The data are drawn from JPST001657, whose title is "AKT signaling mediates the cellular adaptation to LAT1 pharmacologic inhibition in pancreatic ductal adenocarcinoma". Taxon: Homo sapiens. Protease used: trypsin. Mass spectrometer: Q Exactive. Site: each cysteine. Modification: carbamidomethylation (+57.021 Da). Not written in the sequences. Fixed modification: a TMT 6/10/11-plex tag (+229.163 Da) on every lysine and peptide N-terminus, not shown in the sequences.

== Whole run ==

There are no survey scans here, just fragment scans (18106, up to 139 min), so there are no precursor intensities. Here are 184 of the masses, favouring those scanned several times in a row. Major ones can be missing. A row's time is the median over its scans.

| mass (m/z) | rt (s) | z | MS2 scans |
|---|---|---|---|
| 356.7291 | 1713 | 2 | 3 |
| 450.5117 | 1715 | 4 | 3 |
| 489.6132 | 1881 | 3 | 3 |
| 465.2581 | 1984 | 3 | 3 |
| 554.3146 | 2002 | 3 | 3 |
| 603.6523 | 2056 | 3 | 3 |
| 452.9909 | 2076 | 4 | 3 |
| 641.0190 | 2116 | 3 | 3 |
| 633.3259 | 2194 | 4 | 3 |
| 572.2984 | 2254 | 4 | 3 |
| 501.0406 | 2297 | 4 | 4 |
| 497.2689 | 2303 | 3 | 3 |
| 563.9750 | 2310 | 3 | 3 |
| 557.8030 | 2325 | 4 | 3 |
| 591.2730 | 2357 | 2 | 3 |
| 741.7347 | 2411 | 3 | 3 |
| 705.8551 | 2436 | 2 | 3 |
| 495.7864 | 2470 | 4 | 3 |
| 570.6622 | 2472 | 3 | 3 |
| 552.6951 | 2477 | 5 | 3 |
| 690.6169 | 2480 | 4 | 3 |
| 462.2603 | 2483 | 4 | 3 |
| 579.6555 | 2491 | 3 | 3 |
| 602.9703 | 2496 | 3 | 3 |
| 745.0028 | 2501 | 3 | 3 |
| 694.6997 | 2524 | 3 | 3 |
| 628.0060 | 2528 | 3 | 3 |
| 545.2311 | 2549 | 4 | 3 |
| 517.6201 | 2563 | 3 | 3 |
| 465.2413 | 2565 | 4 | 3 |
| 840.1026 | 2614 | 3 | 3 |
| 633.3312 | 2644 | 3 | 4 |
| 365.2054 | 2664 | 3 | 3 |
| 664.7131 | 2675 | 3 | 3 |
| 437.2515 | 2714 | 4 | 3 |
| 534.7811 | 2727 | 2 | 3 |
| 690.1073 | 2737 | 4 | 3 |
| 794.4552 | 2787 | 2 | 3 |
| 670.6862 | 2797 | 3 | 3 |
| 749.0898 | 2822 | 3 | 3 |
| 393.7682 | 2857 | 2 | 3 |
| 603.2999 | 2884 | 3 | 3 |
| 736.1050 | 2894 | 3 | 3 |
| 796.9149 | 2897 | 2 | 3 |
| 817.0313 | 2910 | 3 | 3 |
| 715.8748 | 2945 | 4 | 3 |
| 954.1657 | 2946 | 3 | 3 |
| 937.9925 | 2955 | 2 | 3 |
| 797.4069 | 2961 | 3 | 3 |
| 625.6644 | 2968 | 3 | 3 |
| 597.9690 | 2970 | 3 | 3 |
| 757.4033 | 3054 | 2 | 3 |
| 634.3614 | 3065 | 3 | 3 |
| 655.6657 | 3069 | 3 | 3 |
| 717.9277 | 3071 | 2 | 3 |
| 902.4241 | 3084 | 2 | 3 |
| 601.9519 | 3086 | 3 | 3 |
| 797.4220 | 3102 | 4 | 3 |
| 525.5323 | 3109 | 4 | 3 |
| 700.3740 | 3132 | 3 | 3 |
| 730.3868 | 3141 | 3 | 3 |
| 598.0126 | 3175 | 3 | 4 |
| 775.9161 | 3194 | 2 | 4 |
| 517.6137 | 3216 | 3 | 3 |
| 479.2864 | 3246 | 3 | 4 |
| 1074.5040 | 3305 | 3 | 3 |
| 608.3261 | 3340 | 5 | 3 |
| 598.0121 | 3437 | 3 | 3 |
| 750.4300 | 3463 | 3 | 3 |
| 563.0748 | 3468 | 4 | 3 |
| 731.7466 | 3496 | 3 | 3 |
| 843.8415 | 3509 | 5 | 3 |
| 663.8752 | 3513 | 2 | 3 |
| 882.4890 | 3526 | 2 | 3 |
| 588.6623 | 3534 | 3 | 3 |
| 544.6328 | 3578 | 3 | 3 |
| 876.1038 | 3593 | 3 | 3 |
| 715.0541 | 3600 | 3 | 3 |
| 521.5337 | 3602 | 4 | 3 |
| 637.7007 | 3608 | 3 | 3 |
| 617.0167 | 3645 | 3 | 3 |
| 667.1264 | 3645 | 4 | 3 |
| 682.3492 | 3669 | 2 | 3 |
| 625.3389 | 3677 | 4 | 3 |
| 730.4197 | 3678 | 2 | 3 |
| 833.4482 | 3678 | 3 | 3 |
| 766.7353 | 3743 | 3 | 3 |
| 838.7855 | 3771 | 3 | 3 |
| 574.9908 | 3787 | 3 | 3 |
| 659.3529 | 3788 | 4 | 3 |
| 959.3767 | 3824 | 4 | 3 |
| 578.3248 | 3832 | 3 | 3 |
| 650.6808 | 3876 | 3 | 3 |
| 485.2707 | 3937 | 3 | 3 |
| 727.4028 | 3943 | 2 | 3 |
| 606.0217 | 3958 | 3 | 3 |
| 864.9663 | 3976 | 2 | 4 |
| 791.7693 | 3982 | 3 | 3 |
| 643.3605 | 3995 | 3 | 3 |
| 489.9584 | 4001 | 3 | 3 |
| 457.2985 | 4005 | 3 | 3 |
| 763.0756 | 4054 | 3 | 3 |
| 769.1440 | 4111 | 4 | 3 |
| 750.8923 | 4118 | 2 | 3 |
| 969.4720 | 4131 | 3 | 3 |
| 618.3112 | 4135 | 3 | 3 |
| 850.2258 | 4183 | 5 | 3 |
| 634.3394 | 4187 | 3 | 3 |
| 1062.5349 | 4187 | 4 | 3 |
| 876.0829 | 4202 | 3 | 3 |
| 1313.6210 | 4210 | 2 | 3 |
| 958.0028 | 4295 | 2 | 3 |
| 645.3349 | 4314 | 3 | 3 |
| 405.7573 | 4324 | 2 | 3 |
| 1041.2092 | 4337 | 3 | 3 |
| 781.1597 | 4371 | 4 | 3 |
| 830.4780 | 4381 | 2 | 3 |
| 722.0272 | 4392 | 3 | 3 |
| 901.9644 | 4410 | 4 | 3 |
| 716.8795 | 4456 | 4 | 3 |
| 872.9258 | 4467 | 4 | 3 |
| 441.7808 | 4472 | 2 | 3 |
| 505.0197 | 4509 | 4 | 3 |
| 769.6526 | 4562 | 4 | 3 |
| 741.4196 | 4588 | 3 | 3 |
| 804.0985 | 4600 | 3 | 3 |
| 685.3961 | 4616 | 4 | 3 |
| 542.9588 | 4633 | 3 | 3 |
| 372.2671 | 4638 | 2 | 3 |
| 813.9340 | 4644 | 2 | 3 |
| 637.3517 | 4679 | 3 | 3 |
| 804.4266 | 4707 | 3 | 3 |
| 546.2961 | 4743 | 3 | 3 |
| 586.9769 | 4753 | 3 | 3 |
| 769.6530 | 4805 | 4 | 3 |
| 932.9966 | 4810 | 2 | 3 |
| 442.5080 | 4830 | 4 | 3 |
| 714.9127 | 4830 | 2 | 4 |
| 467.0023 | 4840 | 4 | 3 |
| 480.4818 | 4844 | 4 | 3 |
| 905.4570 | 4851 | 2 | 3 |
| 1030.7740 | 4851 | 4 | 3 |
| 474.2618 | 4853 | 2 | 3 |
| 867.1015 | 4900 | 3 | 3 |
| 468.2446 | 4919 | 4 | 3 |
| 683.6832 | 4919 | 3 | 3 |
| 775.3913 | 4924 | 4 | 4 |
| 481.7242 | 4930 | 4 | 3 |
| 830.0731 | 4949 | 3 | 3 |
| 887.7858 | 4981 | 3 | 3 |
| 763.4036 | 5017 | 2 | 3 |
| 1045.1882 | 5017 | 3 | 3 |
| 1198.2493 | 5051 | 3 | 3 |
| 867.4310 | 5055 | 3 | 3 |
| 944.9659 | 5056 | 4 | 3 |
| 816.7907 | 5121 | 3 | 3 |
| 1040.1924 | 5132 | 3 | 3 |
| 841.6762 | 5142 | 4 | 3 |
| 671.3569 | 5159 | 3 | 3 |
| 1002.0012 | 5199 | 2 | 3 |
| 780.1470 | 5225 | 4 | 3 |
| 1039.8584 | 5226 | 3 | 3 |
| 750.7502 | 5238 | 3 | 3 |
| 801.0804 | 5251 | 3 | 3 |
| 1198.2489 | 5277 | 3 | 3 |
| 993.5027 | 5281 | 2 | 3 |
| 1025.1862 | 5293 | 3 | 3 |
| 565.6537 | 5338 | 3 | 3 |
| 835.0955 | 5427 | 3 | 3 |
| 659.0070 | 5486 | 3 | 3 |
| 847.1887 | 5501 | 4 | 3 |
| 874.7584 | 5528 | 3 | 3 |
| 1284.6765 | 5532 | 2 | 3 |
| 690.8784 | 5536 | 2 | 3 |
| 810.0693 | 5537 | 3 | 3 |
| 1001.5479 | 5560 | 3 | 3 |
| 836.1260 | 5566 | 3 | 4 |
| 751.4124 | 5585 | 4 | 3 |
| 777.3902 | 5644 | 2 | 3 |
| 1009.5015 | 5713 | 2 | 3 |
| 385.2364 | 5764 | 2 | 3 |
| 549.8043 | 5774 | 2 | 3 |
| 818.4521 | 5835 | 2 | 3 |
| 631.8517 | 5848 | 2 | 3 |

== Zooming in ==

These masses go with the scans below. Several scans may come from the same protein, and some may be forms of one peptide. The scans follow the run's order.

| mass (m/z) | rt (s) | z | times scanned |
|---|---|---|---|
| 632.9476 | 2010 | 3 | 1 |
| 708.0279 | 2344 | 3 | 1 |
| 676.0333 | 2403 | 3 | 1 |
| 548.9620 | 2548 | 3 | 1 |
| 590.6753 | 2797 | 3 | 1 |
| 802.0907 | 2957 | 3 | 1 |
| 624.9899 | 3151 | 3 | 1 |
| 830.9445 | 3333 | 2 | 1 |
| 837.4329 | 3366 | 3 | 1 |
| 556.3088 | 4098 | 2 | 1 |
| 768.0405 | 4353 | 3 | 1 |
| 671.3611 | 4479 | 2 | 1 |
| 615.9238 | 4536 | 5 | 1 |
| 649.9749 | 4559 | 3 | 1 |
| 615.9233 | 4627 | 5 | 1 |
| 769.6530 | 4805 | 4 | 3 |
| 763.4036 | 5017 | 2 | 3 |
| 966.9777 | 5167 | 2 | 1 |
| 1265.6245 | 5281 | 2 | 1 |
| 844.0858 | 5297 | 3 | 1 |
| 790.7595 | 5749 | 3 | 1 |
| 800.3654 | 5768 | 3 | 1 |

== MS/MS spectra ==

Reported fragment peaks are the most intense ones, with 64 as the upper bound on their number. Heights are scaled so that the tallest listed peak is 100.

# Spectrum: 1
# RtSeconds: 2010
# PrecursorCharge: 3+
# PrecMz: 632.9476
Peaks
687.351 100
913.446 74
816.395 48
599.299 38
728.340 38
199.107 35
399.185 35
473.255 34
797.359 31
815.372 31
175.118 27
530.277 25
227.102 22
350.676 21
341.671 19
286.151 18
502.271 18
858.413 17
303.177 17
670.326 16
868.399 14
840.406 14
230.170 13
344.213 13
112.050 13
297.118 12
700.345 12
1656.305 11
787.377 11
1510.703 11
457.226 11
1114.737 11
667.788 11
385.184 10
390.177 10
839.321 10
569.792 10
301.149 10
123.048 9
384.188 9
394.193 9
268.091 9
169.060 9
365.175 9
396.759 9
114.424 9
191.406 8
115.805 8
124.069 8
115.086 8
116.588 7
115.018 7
Peak labels: 175.118 is y1 +R; 303.177 is y2 +Q; 502.271 is y4 +AQ; 687.351 is y6 +GQ; 816.395 is y7 +E; 913.446 is y8 +P; 457.226 is y8 2+; 344.213 is b1 +N; 473.255 is b2 +E; 530.277 is b3 +G; 286.151 is y2-NH3; 670.326 is y6-NH3; 599.299 is b4-H3PO4; 728.340 is b5-H3PO4; 815.372 is b6-H3PO4; 199.107 is int. PE-CO; 227.102 is int. PE; 385.184 is int. GQAQ; 230.170 is cleaved tag
Best candidate: NEGS(+79.97)ESAPEGQAQQR
Conf.: probable, 90%
Could also be: NEGSES(+79.97)APEGQAQQR - unlikely, 5%
Same sequence; the site is what is uncertain.
Source protein: Y-box-binding protein 1 (YBX1, P67809)

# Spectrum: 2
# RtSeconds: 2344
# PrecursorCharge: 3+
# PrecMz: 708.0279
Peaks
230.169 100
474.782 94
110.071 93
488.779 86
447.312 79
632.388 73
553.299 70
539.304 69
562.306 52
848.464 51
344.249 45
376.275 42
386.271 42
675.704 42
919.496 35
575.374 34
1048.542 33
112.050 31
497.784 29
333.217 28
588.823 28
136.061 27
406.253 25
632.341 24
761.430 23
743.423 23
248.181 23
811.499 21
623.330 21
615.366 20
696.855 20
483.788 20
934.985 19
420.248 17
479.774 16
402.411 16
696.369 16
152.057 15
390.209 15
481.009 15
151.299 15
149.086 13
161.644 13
Peak labels: 376.275 is y1 +K; 447.312 is y2 +A; 575.374 is y3 +Q; 632.388 is y4 +G; 761.430 is y5 +E; 848.464 is y6 +S; 919.496 is y7 +A; 1048.542 is y8 +E; 386.271 is b1 +R; 615.366 is y4-NH3; 743.423 is y5-H2O; 333.217 is b4-H3PO4 2+; 420.248 is b6-H3PO4 2+; 488.779 is b7-H3PO4 2+; 553.299 is b8-H3PO4 2+; 588.823 is b9-H3PO4 2+; 632.341 is b10-H3PO4 2+; 696.855 is b11-H3PO4 2+; 110.071 is imm(H); 230.169 is cleaved tag
Best candidate: RPLS(+79.97)SSHEASEGQAK
Conf.: likely, 75%
Could also be: RPLSSS(+79.97)HEASEGQAK - unlikely, 15%; RPLSS(+79.97)SHEASEGQAK - unlikely, 5%
Same sequence; the site is what is uncertain.
Source protein: Phosphatase and actin regulator 4 (PHACTR4, Q8IZ21)

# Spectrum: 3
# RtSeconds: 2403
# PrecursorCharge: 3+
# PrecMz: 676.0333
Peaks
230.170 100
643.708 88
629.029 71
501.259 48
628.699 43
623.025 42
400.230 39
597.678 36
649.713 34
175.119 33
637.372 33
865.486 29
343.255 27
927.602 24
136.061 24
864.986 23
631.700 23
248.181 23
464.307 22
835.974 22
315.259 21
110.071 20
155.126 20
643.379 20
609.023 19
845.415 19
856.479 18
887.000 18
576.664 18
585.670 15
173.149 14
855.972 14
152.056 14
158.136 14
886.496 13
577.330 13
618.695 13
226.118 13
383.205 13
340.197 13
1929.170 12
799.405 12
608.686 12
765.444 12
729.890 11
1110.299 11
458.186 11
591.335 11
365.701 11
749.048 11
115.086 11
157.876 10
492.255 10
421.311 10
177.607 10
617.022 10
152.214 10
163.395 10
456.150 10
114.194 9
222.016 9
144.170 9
Peak labels: 175.119 is y1 +R; 400.230 is y3 +PQ; 365.701 is y6 2+ +SSR; 501.259 is y9 2+ +PSS; 343.255 is b1 +L; 383.205 is y3-NH3; 492.255 is y9-H2O 2+; 927.602 is b5-H3PO4; 464.307 is b5-H3PO4 2+; 315.259 is a1; 643.379 is precursor-H3PO4 3+; 230.170 is cleaved tag
Best candidate: LKGTS(+79.97)PSSSSRPQR
Conf.: likely, 80%
Source protein: Nuclear pore complex protein Nup93 (NUP93, Q8N1F7), if the peptide is right

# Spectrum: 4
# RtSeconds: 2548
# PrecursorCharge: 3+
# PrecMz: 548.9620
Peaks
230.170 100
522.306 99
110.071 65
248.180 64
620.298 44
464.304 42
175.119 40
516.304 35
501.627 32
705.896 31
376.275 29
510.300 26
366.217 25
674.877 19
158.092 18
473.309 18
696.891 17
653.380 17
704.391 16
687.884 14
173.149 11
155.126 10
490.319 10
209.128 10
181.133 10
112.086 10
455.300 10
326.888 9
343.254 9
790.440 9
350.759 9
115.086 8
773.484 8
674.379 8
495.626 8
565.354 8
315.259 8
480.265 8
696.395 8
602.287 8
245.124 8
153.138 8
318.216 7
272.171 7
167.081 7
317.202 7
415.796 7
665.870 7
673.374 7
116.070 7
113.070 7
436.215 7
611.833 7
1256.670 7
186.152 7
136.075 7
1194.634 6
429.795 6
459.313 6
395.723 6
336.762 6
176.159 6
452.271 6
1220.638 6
Peak labels: 175.119 is y1 +R; 436.215 is y4 +SSS; 620.298 is y6 +PS; 343.254 is b1 +L; 350.759 is b2 2+ +K; 429.795 is b4 2+ +GT; 158.092 is y1-NH3; 245.124 is y2-NH3; 602.287 is y6-H2O; 464.304 is b5-H3PO4 2+; 315.259 is a1; 516.304 is precursor-H3PO4 3+; 112.086 is imm(R-NH3); 230.170 is cleaved tag
Best candidate: LKGTS(+79.97)PSSSSR
Conf.: confident, 98%
Source protein: Nuclear pore complex protein Nup93 (NUP93, Q8N1F7)

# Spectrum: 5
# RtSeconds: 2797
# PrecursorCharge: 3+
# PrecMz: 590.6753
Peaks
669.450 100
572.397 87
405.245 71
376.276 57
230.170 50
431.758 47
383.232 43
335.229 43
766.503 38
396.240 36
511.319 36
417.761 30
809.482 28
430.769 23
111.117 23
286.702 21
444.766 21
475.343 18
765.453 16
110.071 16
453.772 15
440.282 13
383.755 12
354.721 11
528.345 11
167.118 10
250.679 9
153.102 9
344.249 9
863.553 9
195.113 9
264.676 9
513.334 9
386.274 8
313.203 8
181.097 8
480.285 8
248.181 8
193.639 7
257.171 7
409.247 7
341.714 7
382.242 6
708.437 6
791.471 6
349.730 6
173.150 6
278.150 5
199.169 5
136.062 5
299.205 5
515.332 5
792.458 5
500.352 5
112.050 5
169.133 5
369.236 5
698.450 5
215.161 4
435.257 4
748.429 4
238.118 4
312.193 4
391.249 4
Peak labels: 376.276 is y1 +K; 475.343 is y2 +V; 572.397 is y3 +P; 286.702 is y3 2+; 669.450 is y4 +P; 335.229 is y4 2+; 766.503 is y5 +P; 383.755 is y5 2+; 863.553 is y6 +P; 386.274 is b1 +R; 193.639 is b1 2+; 528.345 is b3 +AA; 264.676 is b3 2+; 313.203 is b4 2+ +P; 440.282 is b2-NH3; 511.319 is b3-NH3; 708.437 is b5-H3PO4; 354.721 is b5-H3PO4 2+; 809.482 is b6-H3PO4; 405.245 is b6-H3PO4 2+; 453.772 is b7-H3PO4 2+; 500.352 is a3; 167.118 is int. PP-CO; 195.113 is int. PP; 230.170 is cleaved tag
Best candidate: RAAPT(+79.97)TPPPPVK
Conf.: possible, 60%
Could also be: RAAPTT(+79.97)PPPPVK - possible, 40%
Same sequence; the site is what is uncertain.
Source protein: NCK-interacting protein with SH3 domain (NCKIPSD, Q9NZQ3)

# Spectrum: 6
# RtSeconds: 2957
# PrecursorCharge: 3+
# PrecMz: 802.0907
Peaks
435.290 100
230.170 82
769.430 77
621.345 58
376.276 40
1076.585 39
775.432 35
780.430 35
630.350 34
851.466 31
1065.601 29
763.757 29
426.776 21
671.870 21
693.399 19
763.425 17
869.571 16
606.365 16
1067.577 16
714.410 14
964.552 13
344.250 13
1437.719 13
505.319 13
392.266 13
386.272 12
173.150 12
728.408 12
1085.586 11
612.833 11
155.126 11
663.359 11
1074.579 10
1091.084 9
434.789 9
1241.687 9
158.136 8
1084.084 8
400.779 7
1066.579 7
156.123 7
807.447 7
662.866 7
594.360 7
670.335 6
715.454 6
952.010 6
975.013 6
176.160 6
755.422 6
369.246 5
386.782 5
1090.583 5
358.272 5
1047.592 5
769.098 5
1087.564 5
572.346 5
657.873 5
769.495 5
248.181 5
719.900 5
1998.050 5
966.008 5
Peak labels: 376.276 is y1 +K; 505.319 is y2 +E; 606.365 is y3 +T; 693.399 is y4 +S; 780.430 is y5 +S; 851.466 is y6 +A; 964.552 is y7 +L; 1065.601 is y8 +T; 1437.719 is y11 +PCD; 386.272 is b1 +R; 400.779 is b3 2+ +KG; 670.335 is b7 2+; 392.266 is b3-NH3 2+; 869.571 is b4-H3PO4; 435.290 is b4-H3PO4 2+; 1241.687 is b7-H3PO4; 621.345 is b7-H3PO4 2+; 671.870 is b8-H3PO4 2+; 728.408 is b9-H3PO4 2+; 807.447 is b11-H3PO4 2+; 966.008 is b14-H3PO4 2+; 769.430 is precursor-H3PO4 3+; 230.170 is cleaved tag
Best candidate: RKGS(+79.97)PCDTLASSTEK
Conf.: confident, 99%
Source protein: Nuclear receptor coactivator 1 (NCOA1, Q15788)

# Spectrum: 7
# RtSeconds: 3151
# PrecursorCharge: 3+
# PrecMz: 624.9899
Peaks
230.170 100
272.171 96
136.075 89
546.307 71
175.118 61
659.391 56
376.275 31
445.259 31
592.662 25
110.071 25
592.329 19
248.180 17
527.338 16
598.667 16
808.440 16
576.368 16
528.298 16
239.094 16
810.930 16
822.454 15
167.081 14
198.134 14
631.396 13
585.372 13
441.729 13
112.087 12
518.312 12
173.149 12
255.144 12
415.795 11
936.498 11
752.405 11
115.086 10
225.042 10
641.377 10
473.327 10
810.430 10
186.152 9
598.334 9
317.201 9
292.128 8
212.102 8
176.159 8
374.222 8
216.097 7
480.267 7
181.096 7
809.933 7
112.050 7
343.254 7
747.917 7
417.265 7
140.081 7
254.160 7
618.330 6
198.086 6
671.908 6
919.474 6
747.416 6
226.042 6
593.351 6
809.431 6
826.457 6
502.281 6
Peak labels: 175.118 is y1 +R; 272.171 is y2 +P; 317.201 is b1 +S; 374.222 is b2 +G; 445.259 is b3 +A; 546.307 is b4 +T; 659.391 is b5 +L; 822.454 is b6 +Y; 254.160 is y2-H2O; 255.144 is y2-NH3; 528.298 is b4-H2O; 641.377 is b5-H2O; 752.405 is b12-H3PO4 2+; 417.265 is a3; 518.312 is a4; 631.396 is a5; 592.329 is precursor-H3PO4 3+; 198.086 is int. QS-H2O; 216.097 is int. QS; 292.128 is int. YQ; 112.087 is imm(R-NH3); 136.075 is imm(Y); 230.170 is cleaved tag; 592.662 is precursor-H3PO4 3+ M+1
Best candidate: SGATLYQSQLRS(+79.97)PR
Conf.: probable, 95%
Source protein: Transcriptional-regulating factor 1 (TRERF1, Q96PN7)

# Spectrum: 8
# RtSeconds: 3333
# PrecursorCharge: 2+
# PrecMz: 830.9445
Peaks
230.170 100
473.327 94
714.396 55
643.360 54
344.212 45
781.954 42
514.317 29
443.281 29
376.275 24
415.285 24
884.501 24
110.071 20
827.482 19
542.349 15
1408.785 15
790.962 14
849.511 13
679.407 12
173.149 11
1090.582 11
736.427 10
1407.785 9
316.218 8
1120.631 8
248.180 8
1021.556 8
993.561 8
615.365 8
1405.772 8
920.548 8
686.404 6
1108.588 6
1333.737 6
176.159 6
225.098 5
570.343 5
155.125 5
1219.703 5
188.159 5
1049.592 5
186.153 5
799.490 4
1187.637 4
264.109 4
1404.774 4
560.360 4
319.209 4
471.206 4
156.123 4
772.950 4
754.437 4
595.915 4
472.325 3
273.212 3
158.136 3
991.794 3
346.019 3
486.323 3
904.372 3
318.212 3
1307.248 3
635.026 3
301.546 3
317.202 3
Peak labels: 376.275 is y1 +K; 473.327 is y2 +P; 344.212 is b1 +N; 443.281 is b2 +V; 514.317 is b3 +A; 643.360 is b4 +E; 714.396 is b5 +A; 827.482 is b6 +L; 884.501 is b7 +G; 1021.556 is b8 +H; 542.349 is y3-H3PO4; 679.407 is y4-H3PO4; 736.427 is y5-H3PO4; 849.511 is y6-H3PO4; 920.548 is y7-H3PO4; 1049.592 is y8-H3PO4; 1120.631 is y9-H3PO4; 1219.703 is y10-H3PO4; 1090.582 is b9-H3PO4; 1187.637 is b10-H3PO4; 316.218 is a1; 415.285 is a2; 486.323 is a3; 615.365 is a4; 686.404 is a5; 799.490 is a6; 993.561 is a8; 781.954 is precursor-H3PO4 2+; 110.071 is imm(H); 230.170 is cleaved tag
Best candidate: NVAEALGHS(+79.97)PK
Conf.: confident, 99%
Source protein: Interferon regulatory factor 2-binding protein 1 (IRF2BP1, Q8IU81)

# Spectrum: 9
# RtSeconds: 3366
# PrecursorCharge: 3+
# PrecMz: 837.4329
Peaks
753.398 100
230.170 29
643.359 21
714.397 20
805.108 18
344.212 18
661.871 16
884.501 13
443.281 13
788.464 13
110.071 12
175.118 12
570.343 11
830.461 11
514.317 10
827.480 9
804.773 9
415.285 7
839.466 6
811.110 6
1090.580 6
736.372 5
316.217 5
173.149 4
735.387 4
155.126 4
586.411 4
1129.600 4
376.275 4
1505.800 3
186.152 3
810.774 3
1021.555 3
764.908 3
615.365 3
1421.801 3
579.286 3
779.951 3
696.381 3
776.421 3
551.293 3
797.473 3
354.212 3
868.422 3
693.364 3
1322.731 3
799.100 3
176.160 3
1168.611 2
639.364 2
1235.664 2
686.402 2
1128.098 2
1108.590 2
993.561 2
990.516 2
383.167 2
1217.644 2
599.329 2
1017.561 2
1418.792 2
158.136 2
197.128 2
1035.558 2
Compared with scan 8, the neutral mass is about 849.40 Da heavier. The peaks in common include scan 8's b1, b2, b3, b4, b5, b6, b7 and b8. Moved by the same mass: scan 8's y2 to 1322.731 (y12 here).
Peak labels: 175.118 is y1 +R; 599.329 is y7; 753.398 is y9 +PG; 868.422 is y10 +D; 1322.731 is y12 +PK; 661.871 is y12 2+; 344.212 is b1 +N; 443.281 is b2 +V; 514.317 is b3 +A; 643.359 is b4 +E; 714.397 is b5 +A; 827.480 is b6 +L; 884.501 is b7 +G; 1021.555 is b8 +H; 354.212 is y3-NH3; 736.372 is y9-NH3; 764.908 is y14-H3PO4 2+; 696.381 is b5-H2O; 1090.580 is b9-H3PO4; 830.461 is b12-H3PO4 2+; 316.217 is a1; 415.285 is a2; 615.365 is a4; 686.402 is a5; 993.561 is a8; 804.773 is precursor-H3PO4 3+; 197.128 is int. PV; 383.167 is int. PGGGGG; 570.343 is int. PKD; 110.071 is imm(H); 230.170 is cleaved tag; 805.108 is precursor-H3PO4 3+ M+1
Best candidate: NVAEALGHS(+79.97)PKDPGGGGGPVR
Conf.: confident, 99%
Source protein: Interferon regulatory factor 2-binding protein 1 (IRF2BP1, Q8IU81)

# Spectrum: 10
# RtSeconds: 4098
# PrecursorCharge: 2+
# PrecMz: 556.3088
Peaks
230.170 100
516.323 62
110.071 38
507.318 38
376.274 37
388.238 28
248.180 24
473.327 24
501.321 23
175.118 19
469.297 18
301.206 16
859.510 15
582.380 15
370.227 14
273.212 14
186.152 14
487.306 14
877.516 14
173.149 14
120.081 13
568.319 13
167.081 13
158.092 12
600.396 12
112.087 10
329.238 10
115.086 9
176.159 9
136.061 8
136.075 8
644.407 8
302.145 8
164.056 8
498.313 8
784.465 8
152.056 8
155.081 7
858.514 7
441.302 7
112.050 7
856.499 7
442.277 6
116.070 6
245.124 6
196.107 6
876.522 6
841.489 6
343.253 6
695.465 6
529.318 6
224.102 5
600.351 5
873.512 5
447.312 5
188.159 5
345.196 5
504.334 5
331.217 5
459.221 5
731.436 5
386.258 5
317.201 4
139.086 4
Peak labels: 175.118 is y1 +R; 644.407 is y6; 301.206 is b1 +A; 158.092 is y1-NH3; 245.124 is y2-NH3; 302.145 is y3-NH3; 370.227 is b2-H3PO4; 469.297 is b3-H3PO4; 582.380 is b4-H3PO4; 695.465 is b5-H3PO4; 273.212 is a1; 507.318 is precursor-H3PO4 2+; 112.087 is imm(R-NH3); 230.170 is cleaved tag
Best candidate: AS(+79.97)VLLGSR
Conf.: confident, 98%
Source protein: Nuclear pore complex protein Nup93 (NUP93, Q8N1F7)

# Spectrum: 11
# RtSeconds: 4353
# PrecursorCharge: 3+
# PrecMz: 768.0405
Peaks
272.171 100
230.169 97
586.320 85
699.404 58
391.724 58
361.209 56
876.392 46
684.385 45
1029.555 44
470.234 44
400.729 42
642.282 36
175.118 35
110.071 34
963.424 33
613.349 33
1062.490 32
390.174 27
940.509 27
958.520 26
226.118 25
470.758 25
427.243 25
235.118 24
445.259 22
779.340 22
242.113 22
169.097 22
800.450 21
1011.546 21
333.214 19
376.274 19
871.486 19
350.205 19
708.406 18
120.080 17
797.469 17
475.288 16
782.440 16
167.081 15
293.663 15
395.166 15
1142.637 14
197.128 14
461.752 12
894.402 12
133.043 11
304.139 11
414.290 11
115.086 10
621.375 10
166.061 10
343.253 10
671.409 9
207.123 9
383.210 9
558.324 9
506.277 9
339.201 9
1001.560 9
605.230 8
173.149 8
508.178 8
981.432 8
Peak labels: 175.118 is y1 +R; 272.171 is y2 +P; 361.209 is b1 +M; 586.320 is b3 +PQ; 699.404 is b4 +L; 800.450 is b5 +T; 871.486 is b6 +A; 958.520 is b7 +S; 1029.555 is b8 +A; 1142.637 is b9 +I; 470.234 is y4-H3PO4; 642.282 is y6-H3PO4; 779.340 is y7-H3PO4; 390.174 is y7-H3PO4 2+; 876.392 is y8-H3PO4; 963.424 is y9-H3PO4; 1062.490 is y10-H3PO4; 782.440 is b5-H2O; 940.509 is b7-H2O; 1011.546 is b8-H2O; 333.214 is a1; 558.324 is a3; 671.409 is a4; 1001.560 is a8; 207.123 is int. PH-CO; 226.118 is int. PQ; 235.118 is int. PH; 339.201 is int. PQL; 110.071 is imm(H); 230.169 is cleaved tag
Best candidate: MPQLTASAIVSPHGDES(+79.97)PR
Conf.: confident, 99%
Source protein: TAF6-like RNA polymerase II p300/CBP-associated factor-associated factor 65 kDa subunit 6L (TAF6L, Q9Y6J9)

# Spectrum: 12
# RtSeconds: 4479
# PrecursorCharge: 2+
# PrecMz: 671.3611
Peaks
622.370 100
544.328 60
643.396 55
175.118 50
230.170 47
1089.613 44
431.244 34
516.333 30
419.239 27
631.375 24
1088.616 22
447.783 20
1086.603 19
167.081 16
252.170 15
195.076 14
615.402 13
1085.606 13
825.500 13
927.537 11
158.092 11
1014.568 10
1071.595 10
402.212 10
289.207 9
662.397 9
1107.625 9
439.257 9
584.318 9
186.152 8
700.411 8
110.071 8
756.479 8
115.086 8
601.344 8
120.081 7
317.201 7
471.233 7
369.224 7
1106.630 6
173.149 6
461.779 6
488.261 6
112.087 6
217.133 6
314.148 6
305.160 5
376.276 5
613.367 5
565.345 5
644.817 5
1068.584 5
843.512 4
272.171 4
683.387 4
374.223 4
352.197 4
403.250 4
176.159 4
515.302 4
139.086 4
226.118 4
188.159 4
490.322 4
Peak labels: 175.118 is y1 +R; 419.239 is y3 +PF; 317.201 is b1 +S; 374.223 is b2 +G; 431.244 is b3 +G; 544.328 is b4 +I; 643.396 is b5 +V; 756.479 is b6 +I; 158.092 is y1-NH3; 305.160 is y2-NH3; 402.212 is y3-NH3; 488.261 is y4-H3PO4; 601.344 is y5-H3PO4; 700.411 is y6-H3PO4; 927.537 is y9-H3PO4; 825.500 is b7-H3PO4; 289.207 is a1; 403.250 is a3; 516.333 is a4; 615.402 is a5; 622.370 is precursor-H3PO4 2+; 112.087 is imm(R-NH3); 120.081 is imm(F); 230.170 is cleaved tag
Best candidate: SGGIVIS(+79.97)PFR
Conf.: confident, 99%
Source protein: Coiled-coil domain-containing protein 6 (CCDC6, Q16204)

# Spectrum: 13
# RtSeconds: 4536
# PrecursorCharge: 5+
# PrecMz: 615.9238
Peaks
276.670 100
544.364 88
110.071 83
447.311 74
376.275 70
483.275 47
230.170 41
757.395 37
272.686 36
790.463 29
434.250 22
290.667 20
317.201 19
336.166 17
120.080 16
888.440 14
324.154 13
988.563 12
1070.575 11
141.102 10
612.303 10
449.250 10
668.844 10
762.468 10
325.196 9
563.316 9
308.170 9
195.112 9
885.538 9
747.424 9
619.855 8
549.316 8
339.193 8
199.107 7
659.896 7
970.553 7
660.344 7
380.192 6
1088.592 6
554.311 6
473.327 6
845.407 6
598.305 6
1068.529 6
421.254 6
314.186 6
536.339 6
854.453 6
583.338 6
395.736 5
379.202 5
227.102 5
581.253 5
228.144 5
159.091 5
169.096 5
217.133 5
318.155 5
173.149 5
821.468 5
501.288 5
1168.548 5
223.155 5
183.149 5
Peak labels: 376.275 is y1 +K; 447.311 is y2 +A; 544.364 is y3 +P; 272.686 is y3 2+; 885.538 is y6 +PPF; 317.201 is b1 +S; 581.253 is b3 +PS(+79.97); 888.440 is b6 +PPL; 612.303 is b9 2+ +PTH; 668.844 is b10 2+ +I; 659.896 is y10-H3PO4 2+; 821.468 is y13-H3PO4 2+; 483.275 is b3-H3PO4; 790.463 is b6-H3PO4; 988.563 is b8-H3PO4; 1068.529 is b8-H2O; 563.316 is b9-H3PO4 2+; 619.855 is b10-H3PO4 2+; 141.102 is int. PA-CO; 169.096 is int. PA; 195.112 is int. PP; 199.107 is int. PT; 227.102 is int. PE; 318.155 is int. PTH-H2O; 324.154 is int. PPE; 336.166 is int. PTH; 449.250 is int. LPTH; 110.071 is imm(H); 120.080 is imm(F); 230.170 is cleaved tag
Best candidate: SPS(+79.97)PPLPTHIPPEPPRT(+79.97)PPFPAK
Conf.: confident, 99%
Source protein: Phosphatase and actin regulator 4 (PHACTR4, Q8IZ21)

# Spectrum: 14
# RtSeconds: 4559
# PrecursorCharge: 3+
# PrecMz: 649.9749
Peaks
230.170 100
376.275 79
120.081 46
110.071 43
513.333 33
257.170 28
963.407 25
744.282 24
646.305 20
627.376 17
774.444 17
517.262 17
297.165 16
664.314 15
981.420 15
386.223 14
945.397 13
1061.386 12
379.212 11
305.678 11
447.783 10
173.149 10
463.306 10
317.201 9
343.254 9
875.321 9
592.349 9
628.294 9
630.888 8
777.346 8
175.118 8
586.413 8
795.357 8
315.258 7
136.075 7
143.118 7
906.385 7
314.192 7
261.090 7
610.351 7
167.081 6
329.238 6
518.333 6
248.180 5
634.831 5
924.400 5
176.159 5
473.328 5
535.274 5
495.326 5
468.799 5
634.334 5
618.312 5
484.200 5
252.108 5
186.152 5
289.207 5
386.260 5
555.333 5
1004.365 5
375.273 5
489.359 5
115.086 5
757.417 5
Peak labels: 376.275 is y1 +K; 513.333 is y2 +H; 257.170 is y2 2+; 627.376 is y3 +N; 314.192 is y3 2+; 774.444 is y4 +F; 317.201 is b1 +S; 484.200 is b2 +S(+79.97); 744.282 is b4 +ME; 875.321 is b5 +M; 1004.365 is b6 +E; 1061.386 is b7 +G; 495.326 is y2-H2O; 610.351 is y3-NH3; 305.678 is y3-NH3 2+; 757.417 is y4-NH3; 379.212 is y4-NH3 2+; 386.223 is b2-H3PO4; 517.262 is b3-H3PO4; 646.305 is b4-H3PO4; 777.346 is b5-H3PO4; 906.385 is b6-H3PO4; 963.407 is b7-H3PO4; 289.207 is a1; 252.108 is int. NH; 261.090 is int. ME; 110.071 is imm(H); 120.081 is imm(F); 230.170 is cleaved tag
Best candidate: SS(+79.97)MEMEGIFNHK
Conf.: probable, 95%
Could also be: S(+79.97)SMEMEGIFNHK - unlikely, 5%
Same sequence; the site is what is uncertain.
Source protein: Triple functional domain protein (TRIO, O75962)

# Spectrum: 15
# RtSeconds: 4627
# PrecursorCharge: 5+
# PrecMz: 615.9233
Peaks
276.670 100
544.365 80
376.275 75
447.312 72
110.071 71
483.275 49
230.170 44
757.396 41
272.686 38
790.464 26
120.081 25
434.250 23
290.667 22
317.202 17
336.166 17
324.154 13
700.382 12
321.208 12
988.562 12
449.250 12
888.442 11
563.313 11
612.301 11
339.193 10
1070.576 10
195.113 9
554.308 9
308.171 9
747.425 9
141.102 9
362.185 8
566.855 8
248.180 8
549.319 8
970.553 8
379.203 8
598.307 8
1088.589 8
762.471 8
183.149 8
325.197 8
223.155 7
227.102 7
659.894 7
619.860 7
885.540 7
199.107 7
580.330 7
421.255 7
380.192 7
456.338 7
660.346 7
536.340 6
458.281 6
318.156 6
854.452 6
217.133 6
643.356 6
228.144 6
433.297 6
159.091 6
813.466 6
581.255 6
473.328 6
The same precursor as scan 13, but 2 min later. Recurring here: scan 13's b3, b6, b9 2+, y1, y2, y3, y3 2+ and y6.
Peak labels: 376.275 is y1 +K; 447.312 is y2 +A; 544.365 is y3 +P; 272.686 is y3 2+; 885.540 is y6 +PPF; 317.202 is b1 +S; 581.255 is b3 +PS(+79.97); 888.442 is b6 +PPL; 612.301 is b9 2+ +PTH; 659.894 is y10-H3PO4 2+; 483.275 is b3-H3PO4; 580.330 is b4-H3PO4; 790.464 is b6-H3PO4; 988.562 is b8-H3PO4; 563.313 is b9-H3PO4 2+; 619.860 is b10-H3PO4 2+; 195.113 is int. PP; 199.107 is int. PT; 227.102 is int. PE; 318.156 is int. PTH-H2O; 324.154 is int. PPE; 336.166 is int. PTH; 449.250 is int. LPTH; 643.356 is int. PPLPTH; 110.071 is imm(H); 120.081 is imm(F); 230.170 is cleaved tag
Best candidate: SPS(+79.97)PPLPTHIPPEPPRT(+79.97)PPFPAK
Conf.: confident, 99%
Source protein: Phosphatase and actin regulator 4 (PHACTR4, Q8IZ21)

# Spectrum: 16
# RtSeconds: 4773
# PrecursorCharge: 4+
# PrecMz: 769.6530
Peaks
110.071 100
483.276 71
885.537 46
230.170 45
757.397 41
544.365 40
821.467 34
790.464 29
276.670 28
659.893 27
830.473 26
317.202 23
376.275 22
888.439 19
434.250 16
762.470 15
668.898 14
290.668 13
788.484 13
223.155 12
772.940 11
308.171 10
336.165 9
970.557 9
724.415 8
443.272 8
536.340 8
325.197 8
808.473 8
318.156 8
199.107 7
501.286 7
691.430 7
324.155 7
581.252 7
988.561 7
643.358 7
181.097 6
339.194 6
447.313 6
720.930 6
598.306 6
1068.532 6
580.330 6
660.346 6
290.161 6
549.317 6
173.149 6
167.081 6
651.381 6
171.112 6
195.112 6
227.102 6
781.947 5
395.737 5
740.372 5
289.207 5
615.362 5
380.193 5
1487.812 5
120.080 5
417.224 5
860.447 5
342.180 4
The same neutral mass as scan 13, in a different charge state, but 4 min later. Shared peaks include scan 13's b1, b3, b6, y1, y2, y3 and y6.
Peak labels: 376.275 is y1 +K; 447.313 is y2 +A; 544.365 is y3 +P; 691.430 is y4 +F; 788.484 is y5 +P; 885.537 is y6 +P; 443.272 is y6 2+; 317.202 is b1 +S; 581.252 is b3 +PS(+79.97); 888.439 is b6 +PPL; 659.893 is y10-H3PO4 2+; 724.415 is y11-H3PO4 2+; 772.940 is y12-H3PO4 2+; 821.467 is y13-H3PO4 2+; 483.276 is b3-H3PO4; 580.330 is b4-H3PO4; 790.464 is b6-H3PO4; 988.561 is b8-H3PO4; 1068.532 is b8-H2O; 289.207 is a1; 860.447 is a6; 171.112 is int. PT-CO; 181.097 is int. PT-H2O; 195.112 is int. PP; 199.107 is int. PT; 227.102 is int. PE; 318.156 is int. PTH-H2O; 324.155 is int. PPE; 336.165 is int. PTH; 342.180 is int. PPF; 643.358 is int. PPLPTH; 110.071 is imm(H); 120.080 is imm(F); 230.170 is cleaved tag
Best candidate: SPS(+79.97)PPLPTHIPPEPPRT(+79.97)PPFPAK
Conf.: probable, 95%
Source protein: Phosphatase and actin regulator 4 (PHACTR4, Q8IZ21)

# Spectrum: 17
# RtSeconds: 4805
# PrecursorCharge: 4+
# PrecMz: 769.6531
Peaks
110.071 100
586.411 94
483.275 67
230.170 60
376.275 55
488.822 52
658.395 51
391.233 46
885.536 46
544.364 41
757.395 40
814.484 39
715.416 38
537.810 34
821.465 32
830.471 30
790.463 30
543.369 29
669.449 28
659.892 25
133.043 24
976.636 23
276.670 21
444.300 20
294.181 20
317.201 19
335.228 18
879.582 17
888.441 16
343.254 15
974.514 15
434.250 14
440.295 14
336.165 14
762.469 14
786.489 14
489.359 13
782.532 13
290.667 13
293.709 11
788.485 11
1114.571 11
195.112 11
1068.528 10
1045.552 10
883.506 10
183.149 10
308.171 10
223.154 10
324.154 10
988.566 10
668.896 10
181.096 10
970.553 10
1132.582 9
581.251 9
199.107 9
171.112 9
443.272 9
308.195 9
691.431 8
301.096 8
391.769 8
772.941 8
Same precursor as scan 16. Shared peaks include that scan's b3, b6, y1, y3, y4, y5, y6 and y6 2+.
Peak labels: 376.275 is y1 +K; 544.364 is y3 +PA; 691.431 is y4 +F; 788.485 is y5 +P; 885.536 is y6 +P; 443.272 is y6 2+; 317.201 is b1 +S; 581.251 is b3 +PS(+79.97); 888.441 is b6 +PPL; 659.892 is y10-H3PO4 2+; 772.941 is y12-H3PO4 2+; 821.465 is y13-H3PO4 2+; 483.275 is b3-H3PO4; 790.463 is b6-H3PO4; 988.566 is b8-H3PO4; 1068.528 is b8-H2O; 308.195 is int. PPL; 324.154 is int. PPE; 336.165 is int. PTH; 110.071 is imm(H); 230.170 is cleaved tag
Best candidate: SPS(+79.97)PPLPTHIPPEPPRT(+79.97)PPFPAK
Conf.: probable, 95%
Source protein: Phosphatase and actin regulator 4 (PHACTR4, Q8IZ21)

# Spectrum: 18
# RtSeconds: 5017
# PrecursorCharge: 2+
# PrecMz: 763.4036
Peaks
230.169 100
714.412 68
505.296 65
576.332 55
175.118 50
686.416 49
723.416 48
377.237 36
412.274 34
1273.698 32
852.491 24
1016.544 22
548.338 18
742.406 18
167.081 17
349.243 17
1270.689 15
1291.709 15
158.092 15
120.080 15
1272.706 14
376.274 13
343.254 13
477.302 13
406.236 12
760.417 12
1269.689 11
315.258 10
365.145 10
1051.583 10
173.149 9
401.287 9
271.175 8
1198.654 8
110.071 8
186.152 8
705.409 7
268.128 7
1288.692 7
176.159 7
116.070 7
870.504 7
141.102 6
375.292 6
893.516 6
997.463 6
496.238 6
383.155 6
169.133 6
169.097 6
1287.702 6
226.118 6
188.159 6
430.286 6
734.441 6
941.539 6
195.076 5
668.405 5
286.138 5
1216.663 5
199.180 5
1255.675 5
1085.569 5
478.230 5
Peak labels: 175.118 is y1 +R; 401.287 is y3 +LL; 686.416 is y6 +PST; 377.237 is b1 +F; 505.296 is b2 +Q; 576.332 is b3 +A; 158.092 is y1-NH3; 271.175 is y2-NH3; 668.405 is y6-H2O; 852.491 is y8-H3PO4; 1051.583 is y10-H3PO4; 742.406 is b5-H3PO4; 349.243 is a1; 477.302 is a2; 548.338 is a3; 714.412 is precursor-H3PO4 2+; 141.102 is int. AP-CO; 169.097 is int. AP; 268.128 is int. PST-H2O; 286.138 is int. PST; 120.080 is imm(F); 230.169 is cleaved tag
Best candidate: FQAPS(+79.97)PSTLLR
Conf.: probable, 95%
Source protein: Integrator complex subunit 5 (INTS5, Q6P9B9)

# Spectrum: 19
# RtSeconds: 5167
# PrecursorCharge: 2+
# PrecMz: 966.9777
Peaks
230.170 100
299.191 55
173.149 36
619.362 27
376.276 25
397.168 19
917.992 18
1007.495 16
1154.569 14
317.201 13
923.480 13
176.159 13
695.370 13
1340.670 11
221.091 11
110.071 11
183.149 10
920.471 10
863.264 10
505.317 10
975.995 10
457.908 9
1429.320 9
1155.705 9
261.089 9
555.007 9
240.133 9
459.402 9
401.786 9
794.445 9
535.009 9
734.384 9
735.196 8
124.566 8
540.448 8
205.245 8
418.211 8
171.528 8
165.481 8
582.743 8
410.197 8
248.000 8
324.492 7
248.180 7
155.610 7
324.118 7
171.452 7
Peak labels: 376.276 is y1 +K; 505.317 is y2 +E; 619.362 is y3 +N; 734.384 is y4 +D; 920.471 is y5 +W; 1007.495 is y6 +S; 1154.569 is y7 +F; 1340.670 is y9 +SV; 397.168 is b1 +S(+79.97); 917.992 is precursor-H3PO4 2+; 230.170 is cleaved tag
Best candidate: S(+79.97)PVSVFSWDNEK
Conf.: confident, 99%
Source protein: Aurora kinase A- and ninein-interacting protein (AUNIP, Q9H7T9)

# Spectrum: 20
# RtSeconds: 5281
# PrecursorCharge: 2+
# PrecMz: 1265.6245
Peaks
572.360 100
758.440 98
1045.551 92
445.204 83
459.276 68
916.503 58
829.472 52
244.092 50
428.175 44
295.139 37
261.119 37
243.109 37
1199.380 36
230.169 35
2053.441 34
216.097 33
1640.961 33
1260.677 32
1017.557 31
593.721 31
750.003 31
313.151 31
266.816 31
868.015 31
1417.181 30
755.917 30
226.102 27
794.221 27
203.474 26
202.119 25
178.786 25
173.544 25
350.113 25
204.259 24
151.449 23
Peak labels: 261.119 is y2 +QN; 445.204 is y4 +PS; 459.276 is b2 +TQ; 572.360 is b3 +L; 758.440 is b4 +W; 829.472 is b5 +A; 916.503 is b6 +S; 1045.551 is b7 +E; 243.109 is y2-H2O; 244.092 is y2-NH3; 428.175 is y4-NH3; 1017.557 is a7; 216.097 is int. SQ; 295.139 is int. PSQ-H2O; 313.151 is int. PSQ; 230.169 is cleaved tag
Best candidate: TQLWASEPGT(+79.97)PPLPTSLPSQN
Conf.: likely, 65%
Could also be: TQLWASEPGTPPLPTS(+79.97)LPSQN - unlikely, 10%; TQLWASEPGTPPLPT(+79.97)SLPSQN - unlikely, 10%
Same sequence; the site is what is uncertain.
Source protein: Serrate RNA effector molecule homolog (SRRT, Q9BXP5)

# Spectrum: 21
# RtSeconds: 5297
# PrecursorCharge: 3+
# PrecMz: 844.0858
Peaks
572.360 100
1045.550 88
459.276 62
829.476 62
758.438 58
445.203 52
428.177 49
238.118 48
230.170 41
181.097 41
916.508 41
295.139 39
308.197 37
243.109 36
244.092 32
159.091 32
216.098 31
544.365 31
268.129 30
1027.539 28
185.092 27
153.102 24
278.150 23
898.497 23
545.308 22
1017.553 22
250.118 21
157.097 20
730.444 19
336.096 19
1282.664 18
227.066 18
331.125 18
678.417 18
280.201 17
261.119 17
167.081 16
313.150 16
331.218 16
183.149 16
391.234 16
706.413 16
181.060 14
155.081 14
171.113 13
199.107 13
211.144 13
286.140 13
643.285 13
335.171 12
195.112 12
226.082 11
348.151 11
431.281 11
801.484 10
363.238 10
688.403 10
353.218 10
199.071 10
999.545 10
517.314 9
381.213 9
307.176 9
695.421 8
Peak labels: 261.119 is y2 +QN; 348.151 is y3 +S; 445.203 is y4 +P; 331.218 is b1 +T; 459.276 is b2 +Q; 572.360 is b3 +L; 758.438 is b4 +W; 829.476 is b5 +A; 916.508 is b6 +S; 1045.550 is b7 +E; 243.109 is y2-H2O; 244.092 is y2-NH3; 331.125 is y3-NH3; 428.177 is y4-NH3; 898.497 is b6-H2O; 1027.539 is b7-H2O; 1282.664 is b10-H3PO4; 431.281 is a2; 544.365 is a3; 730.444 is a4; 801.484 is a5; 1017.553 is a7; 155.081 is int. PG; 157.097 is int. PS-CO; 167.081 is int. PS-H2O; 171.113 is int. PT-CO; 181.097 is int. PT-H2O; 183.149 is int. PL-CO; 185.092 is int. PS; 195.112 is int. PP; 199.107 is int. PT; 211.144 is int. PL; 216.098 is int. SQ; 268.129 is int. PTS-H2O; 286.140 is int. PTS; 295.139 is int. PSQ-H2O; 308.197 is int. PPL; 313.150 is int. PSQ; 336.096 is int. PGT(+79.97); 643.285 is int. PGT(+79.97)PPL; 159.091 is imm(W); 230.170 is cleaved tag
Best candidate: TQLWASEPGT(+79.97)PPLPTSLPSQN
Conf.: likely, 75%
Could also be: TQLWASEPGTPPLPTS(+79.97)LPSQN - unlikely, 10%; TQLWASEPGTPPLPT(+79.97)SLPSQN - unlikely, 10%
Same sequence; the site is what is uncertain.
Source protein: Serrate RNA effector molecule homolog (SRRT, Q9BXP5)

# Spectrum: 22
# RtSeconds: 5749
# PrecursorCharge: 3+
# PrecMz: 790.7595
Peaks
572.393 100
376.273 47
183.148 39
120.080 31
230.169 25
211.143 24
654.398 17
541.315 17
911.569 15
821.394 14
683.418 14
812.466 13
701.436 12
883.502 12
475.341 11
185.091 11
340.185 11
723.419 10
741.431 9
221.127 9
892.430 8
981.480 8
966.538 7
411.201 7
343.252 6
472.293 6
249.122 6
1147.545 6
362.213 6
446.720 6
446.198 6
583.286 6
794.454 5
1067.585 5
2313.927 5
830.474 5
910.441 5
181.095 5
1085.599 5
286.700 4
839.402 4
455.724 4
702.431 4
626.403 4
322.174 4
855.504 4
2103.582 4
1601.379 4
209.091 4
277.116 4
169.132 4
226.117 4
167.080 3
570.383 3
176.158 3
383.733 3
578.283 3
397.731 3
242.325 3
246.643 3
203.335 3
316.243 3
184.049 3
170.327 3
Peak labels: 376.273 is y1 +K; 475.341 is y2 +V; 572.393 is y3 +P; 286.700 is y3 2+; 701.436 is y4 +E; 911.569 is y6 +PL; 343.252 is b1 +L; 472.293 is b2 +E; 839.402 is b5 +S(+79.97)LS; 910.441 is b6 +A; 981.480 is b7 +A; 683.418 is y4-H2O; 541.315 is b3-H3PO4; 654.398 is b4-H3PO4; 741.431 is b5-H3PO4; 821.394 is b5-H2O; 812.466 is b6-H3PO4; 892.430 is b6-H2O; 883.502 is b7-H3PO4; 1085.599 is b9-H3PO4; 183.148 is int. PL-CO; 211.143 is int. PL; 221.127 is int. TF-CO; 249.122 is int. TF; 277.116 is int. FE; 322.174 is int. EPL-H2O; 340.185 is int. EPL; 120.080 is imm(F); 230.169 is cleaved tag
Best candidate: LES(+79.97)LSAATTFEPLEPVK
Conf.: confident, 99%
Source protein: Nuclear pore complex protein Nup93 (NUP93, Q8N1F7)

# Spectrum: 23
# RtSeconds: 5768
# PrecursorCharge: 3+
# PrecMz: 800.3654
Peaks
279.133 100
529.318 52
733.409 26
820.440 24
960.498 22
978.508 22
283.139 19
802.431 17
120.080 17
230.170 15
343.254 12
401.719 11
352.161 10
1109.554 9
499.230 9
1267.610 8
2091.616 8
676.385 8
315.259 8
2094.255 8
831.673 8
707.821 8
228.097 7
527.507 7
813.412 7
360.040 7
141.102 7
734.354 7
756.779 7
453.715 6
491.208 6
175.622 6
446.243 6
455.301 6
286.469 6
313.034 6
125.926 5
Peak labels: 279.133 is y2 +PY; 343.254 is b1 +L; 529.318 is b3 +AD; 676.385 is b4 +F; 733.409 is b5 +G; 820.440 is b6 +S; 978.508 is b8 +AS; 1109.554 is b9 +M; 1267.610 is b11 +AS; 802.431 is b6-H2O; 960.498 is b8-H2O; 315.259 is a1; 283.139 is int. PAN; 120.080 is imm(F); 230.170 is cleaved tag
Best candidate: LADFGSASMASPANSFVGT(+79.97)PY
Conf.: possible, 50%
Could also be: LADFGSASMASPANS(+79.97)FVGTPY - unlikely, 25%; LADFGSASMAS(+79.97)PANSFVGTPY - unlikely, 15%
Same sequence; the site is what is uncertain.
Source protein: Serine/threonine-protein kinase TAO1 (TAOK1, Q7L7X3) (or a close relative)

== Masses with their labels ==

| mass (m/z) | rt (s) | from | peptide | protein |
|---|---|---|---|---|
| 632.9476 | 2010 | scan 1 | NEGS(+79.97)ESAPEGQAQQR (site uncertain) | YBX1 |
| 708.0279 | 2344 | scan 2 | RPLS(+79.97)SSHEASEGQAK (site uncertain) | PHACTR4 |
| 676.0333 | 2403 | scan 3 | LKGTS(+79.97)PSSSSRPQR (uncertain) | NUP93, if the peptide is right |
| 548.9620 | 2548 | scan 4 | LKGTS(+79.97)PSSSSR | NUP93 |
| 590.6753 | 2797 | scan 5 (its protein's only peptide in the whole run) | RAAPT(+79.97)TPPPPVK (site uncertain) | NCKIPSD (rests on one peptide) |
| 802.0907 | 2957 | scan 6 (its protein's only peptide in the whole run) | RKGS(+79.97)PCDTLASSTEK | NCOA1 (rests on one peptide) |
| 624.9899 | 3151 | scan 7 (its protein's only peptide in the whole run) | SGATLYQSQLRS(+79.97)PR | TRERF1 (rests on one peptide) |
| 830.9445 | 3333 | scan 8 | NVAEALGHS(+79.97)PK | IRF2BP1 |
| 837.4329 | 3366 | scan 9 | NVAEALGHS(+79.97)PKDPGGGGGPVR | IRF2BP1 |
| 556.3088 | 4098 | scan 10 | AS(+79.97)VLLGSR | NUP93 |
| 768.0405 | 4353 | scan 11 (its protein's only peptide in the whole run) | MPQLTASAIVSPHGDES(+79.97)PR | TAF6L (rests on one peptide) |
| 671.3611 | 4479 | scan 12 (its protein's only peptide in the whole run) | SGGIVIS(+79.97)PFR | CCDC6 (rests on one peptide) |
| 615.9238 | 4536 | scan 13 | SPS(+79.97)PPLPTHIPPEPPRT(+79.97)PPFPAK | PHACTR4 |
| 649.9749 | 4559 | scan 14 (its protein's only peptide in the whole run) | SS(+79.97)MEMEGIFNHK (site uncertain) | TRIO (rests on one peptide) |
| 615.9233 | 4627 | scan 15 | SPS(+79.97)PPLPTHIPPEPPRT(+79.97)PPFPAK | PHACTR4 |
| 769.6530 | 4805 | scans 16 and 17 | SPS(+79.97)PPLPTHIPPEPPRT(+79.97)PPFPAK | PHACTR4 |
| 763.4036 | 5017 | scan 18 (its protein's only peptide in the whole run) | FQAPS(+79.97)PSTLLR | INTS5 (rests on one peptide) |
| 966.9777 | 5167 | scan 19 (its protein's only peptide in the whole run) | S(+79.97)PVSVFSWDNEK | AUNIP (rests on one peptide) |
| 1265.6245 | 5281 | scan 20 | TQLWASEPGT(+79.97)PPLPTSLPSQN (site uncertain) | SRRT |
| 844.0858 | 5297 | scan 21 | TQLWASEPGT(+79.97)PPLPTSLPSQN (site uncertain) | SRRT |
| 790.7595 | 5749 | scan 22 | LES(+79.97)LSAATTFEPLEPVK | NUP93 |
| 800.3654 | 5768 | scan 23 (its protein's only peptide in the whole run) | LADFGSASMASPANSFVGT(+79.97)PY (site uncertain) | TAOK1 (or a close relative) (rests on one peptide) |

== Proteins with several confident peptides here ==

- Scans 2, 13, 15, 16 and 17: 2 peptides of Phosphatase and actin regulator 4 (PHACTR4, Q8IZ21). These scans cover residues 173-187 and 342-364 of its 702 residues.
- Scans 4, 10 and 22: 3 peptides of Nuclear pore complex protein Nup93 (NUP93, Q8N1F7). These scans cover residues 60-67, 78-94 and 763-773 of its 819 residues. Scan 3 may belong here too.
- Scans 8 and 9: 2 peptides of Interferon regulatory factor 2-binding protein 1 (IRF2BP1, Q8IU81). These scans cover residues 428-448 of its 584 residues.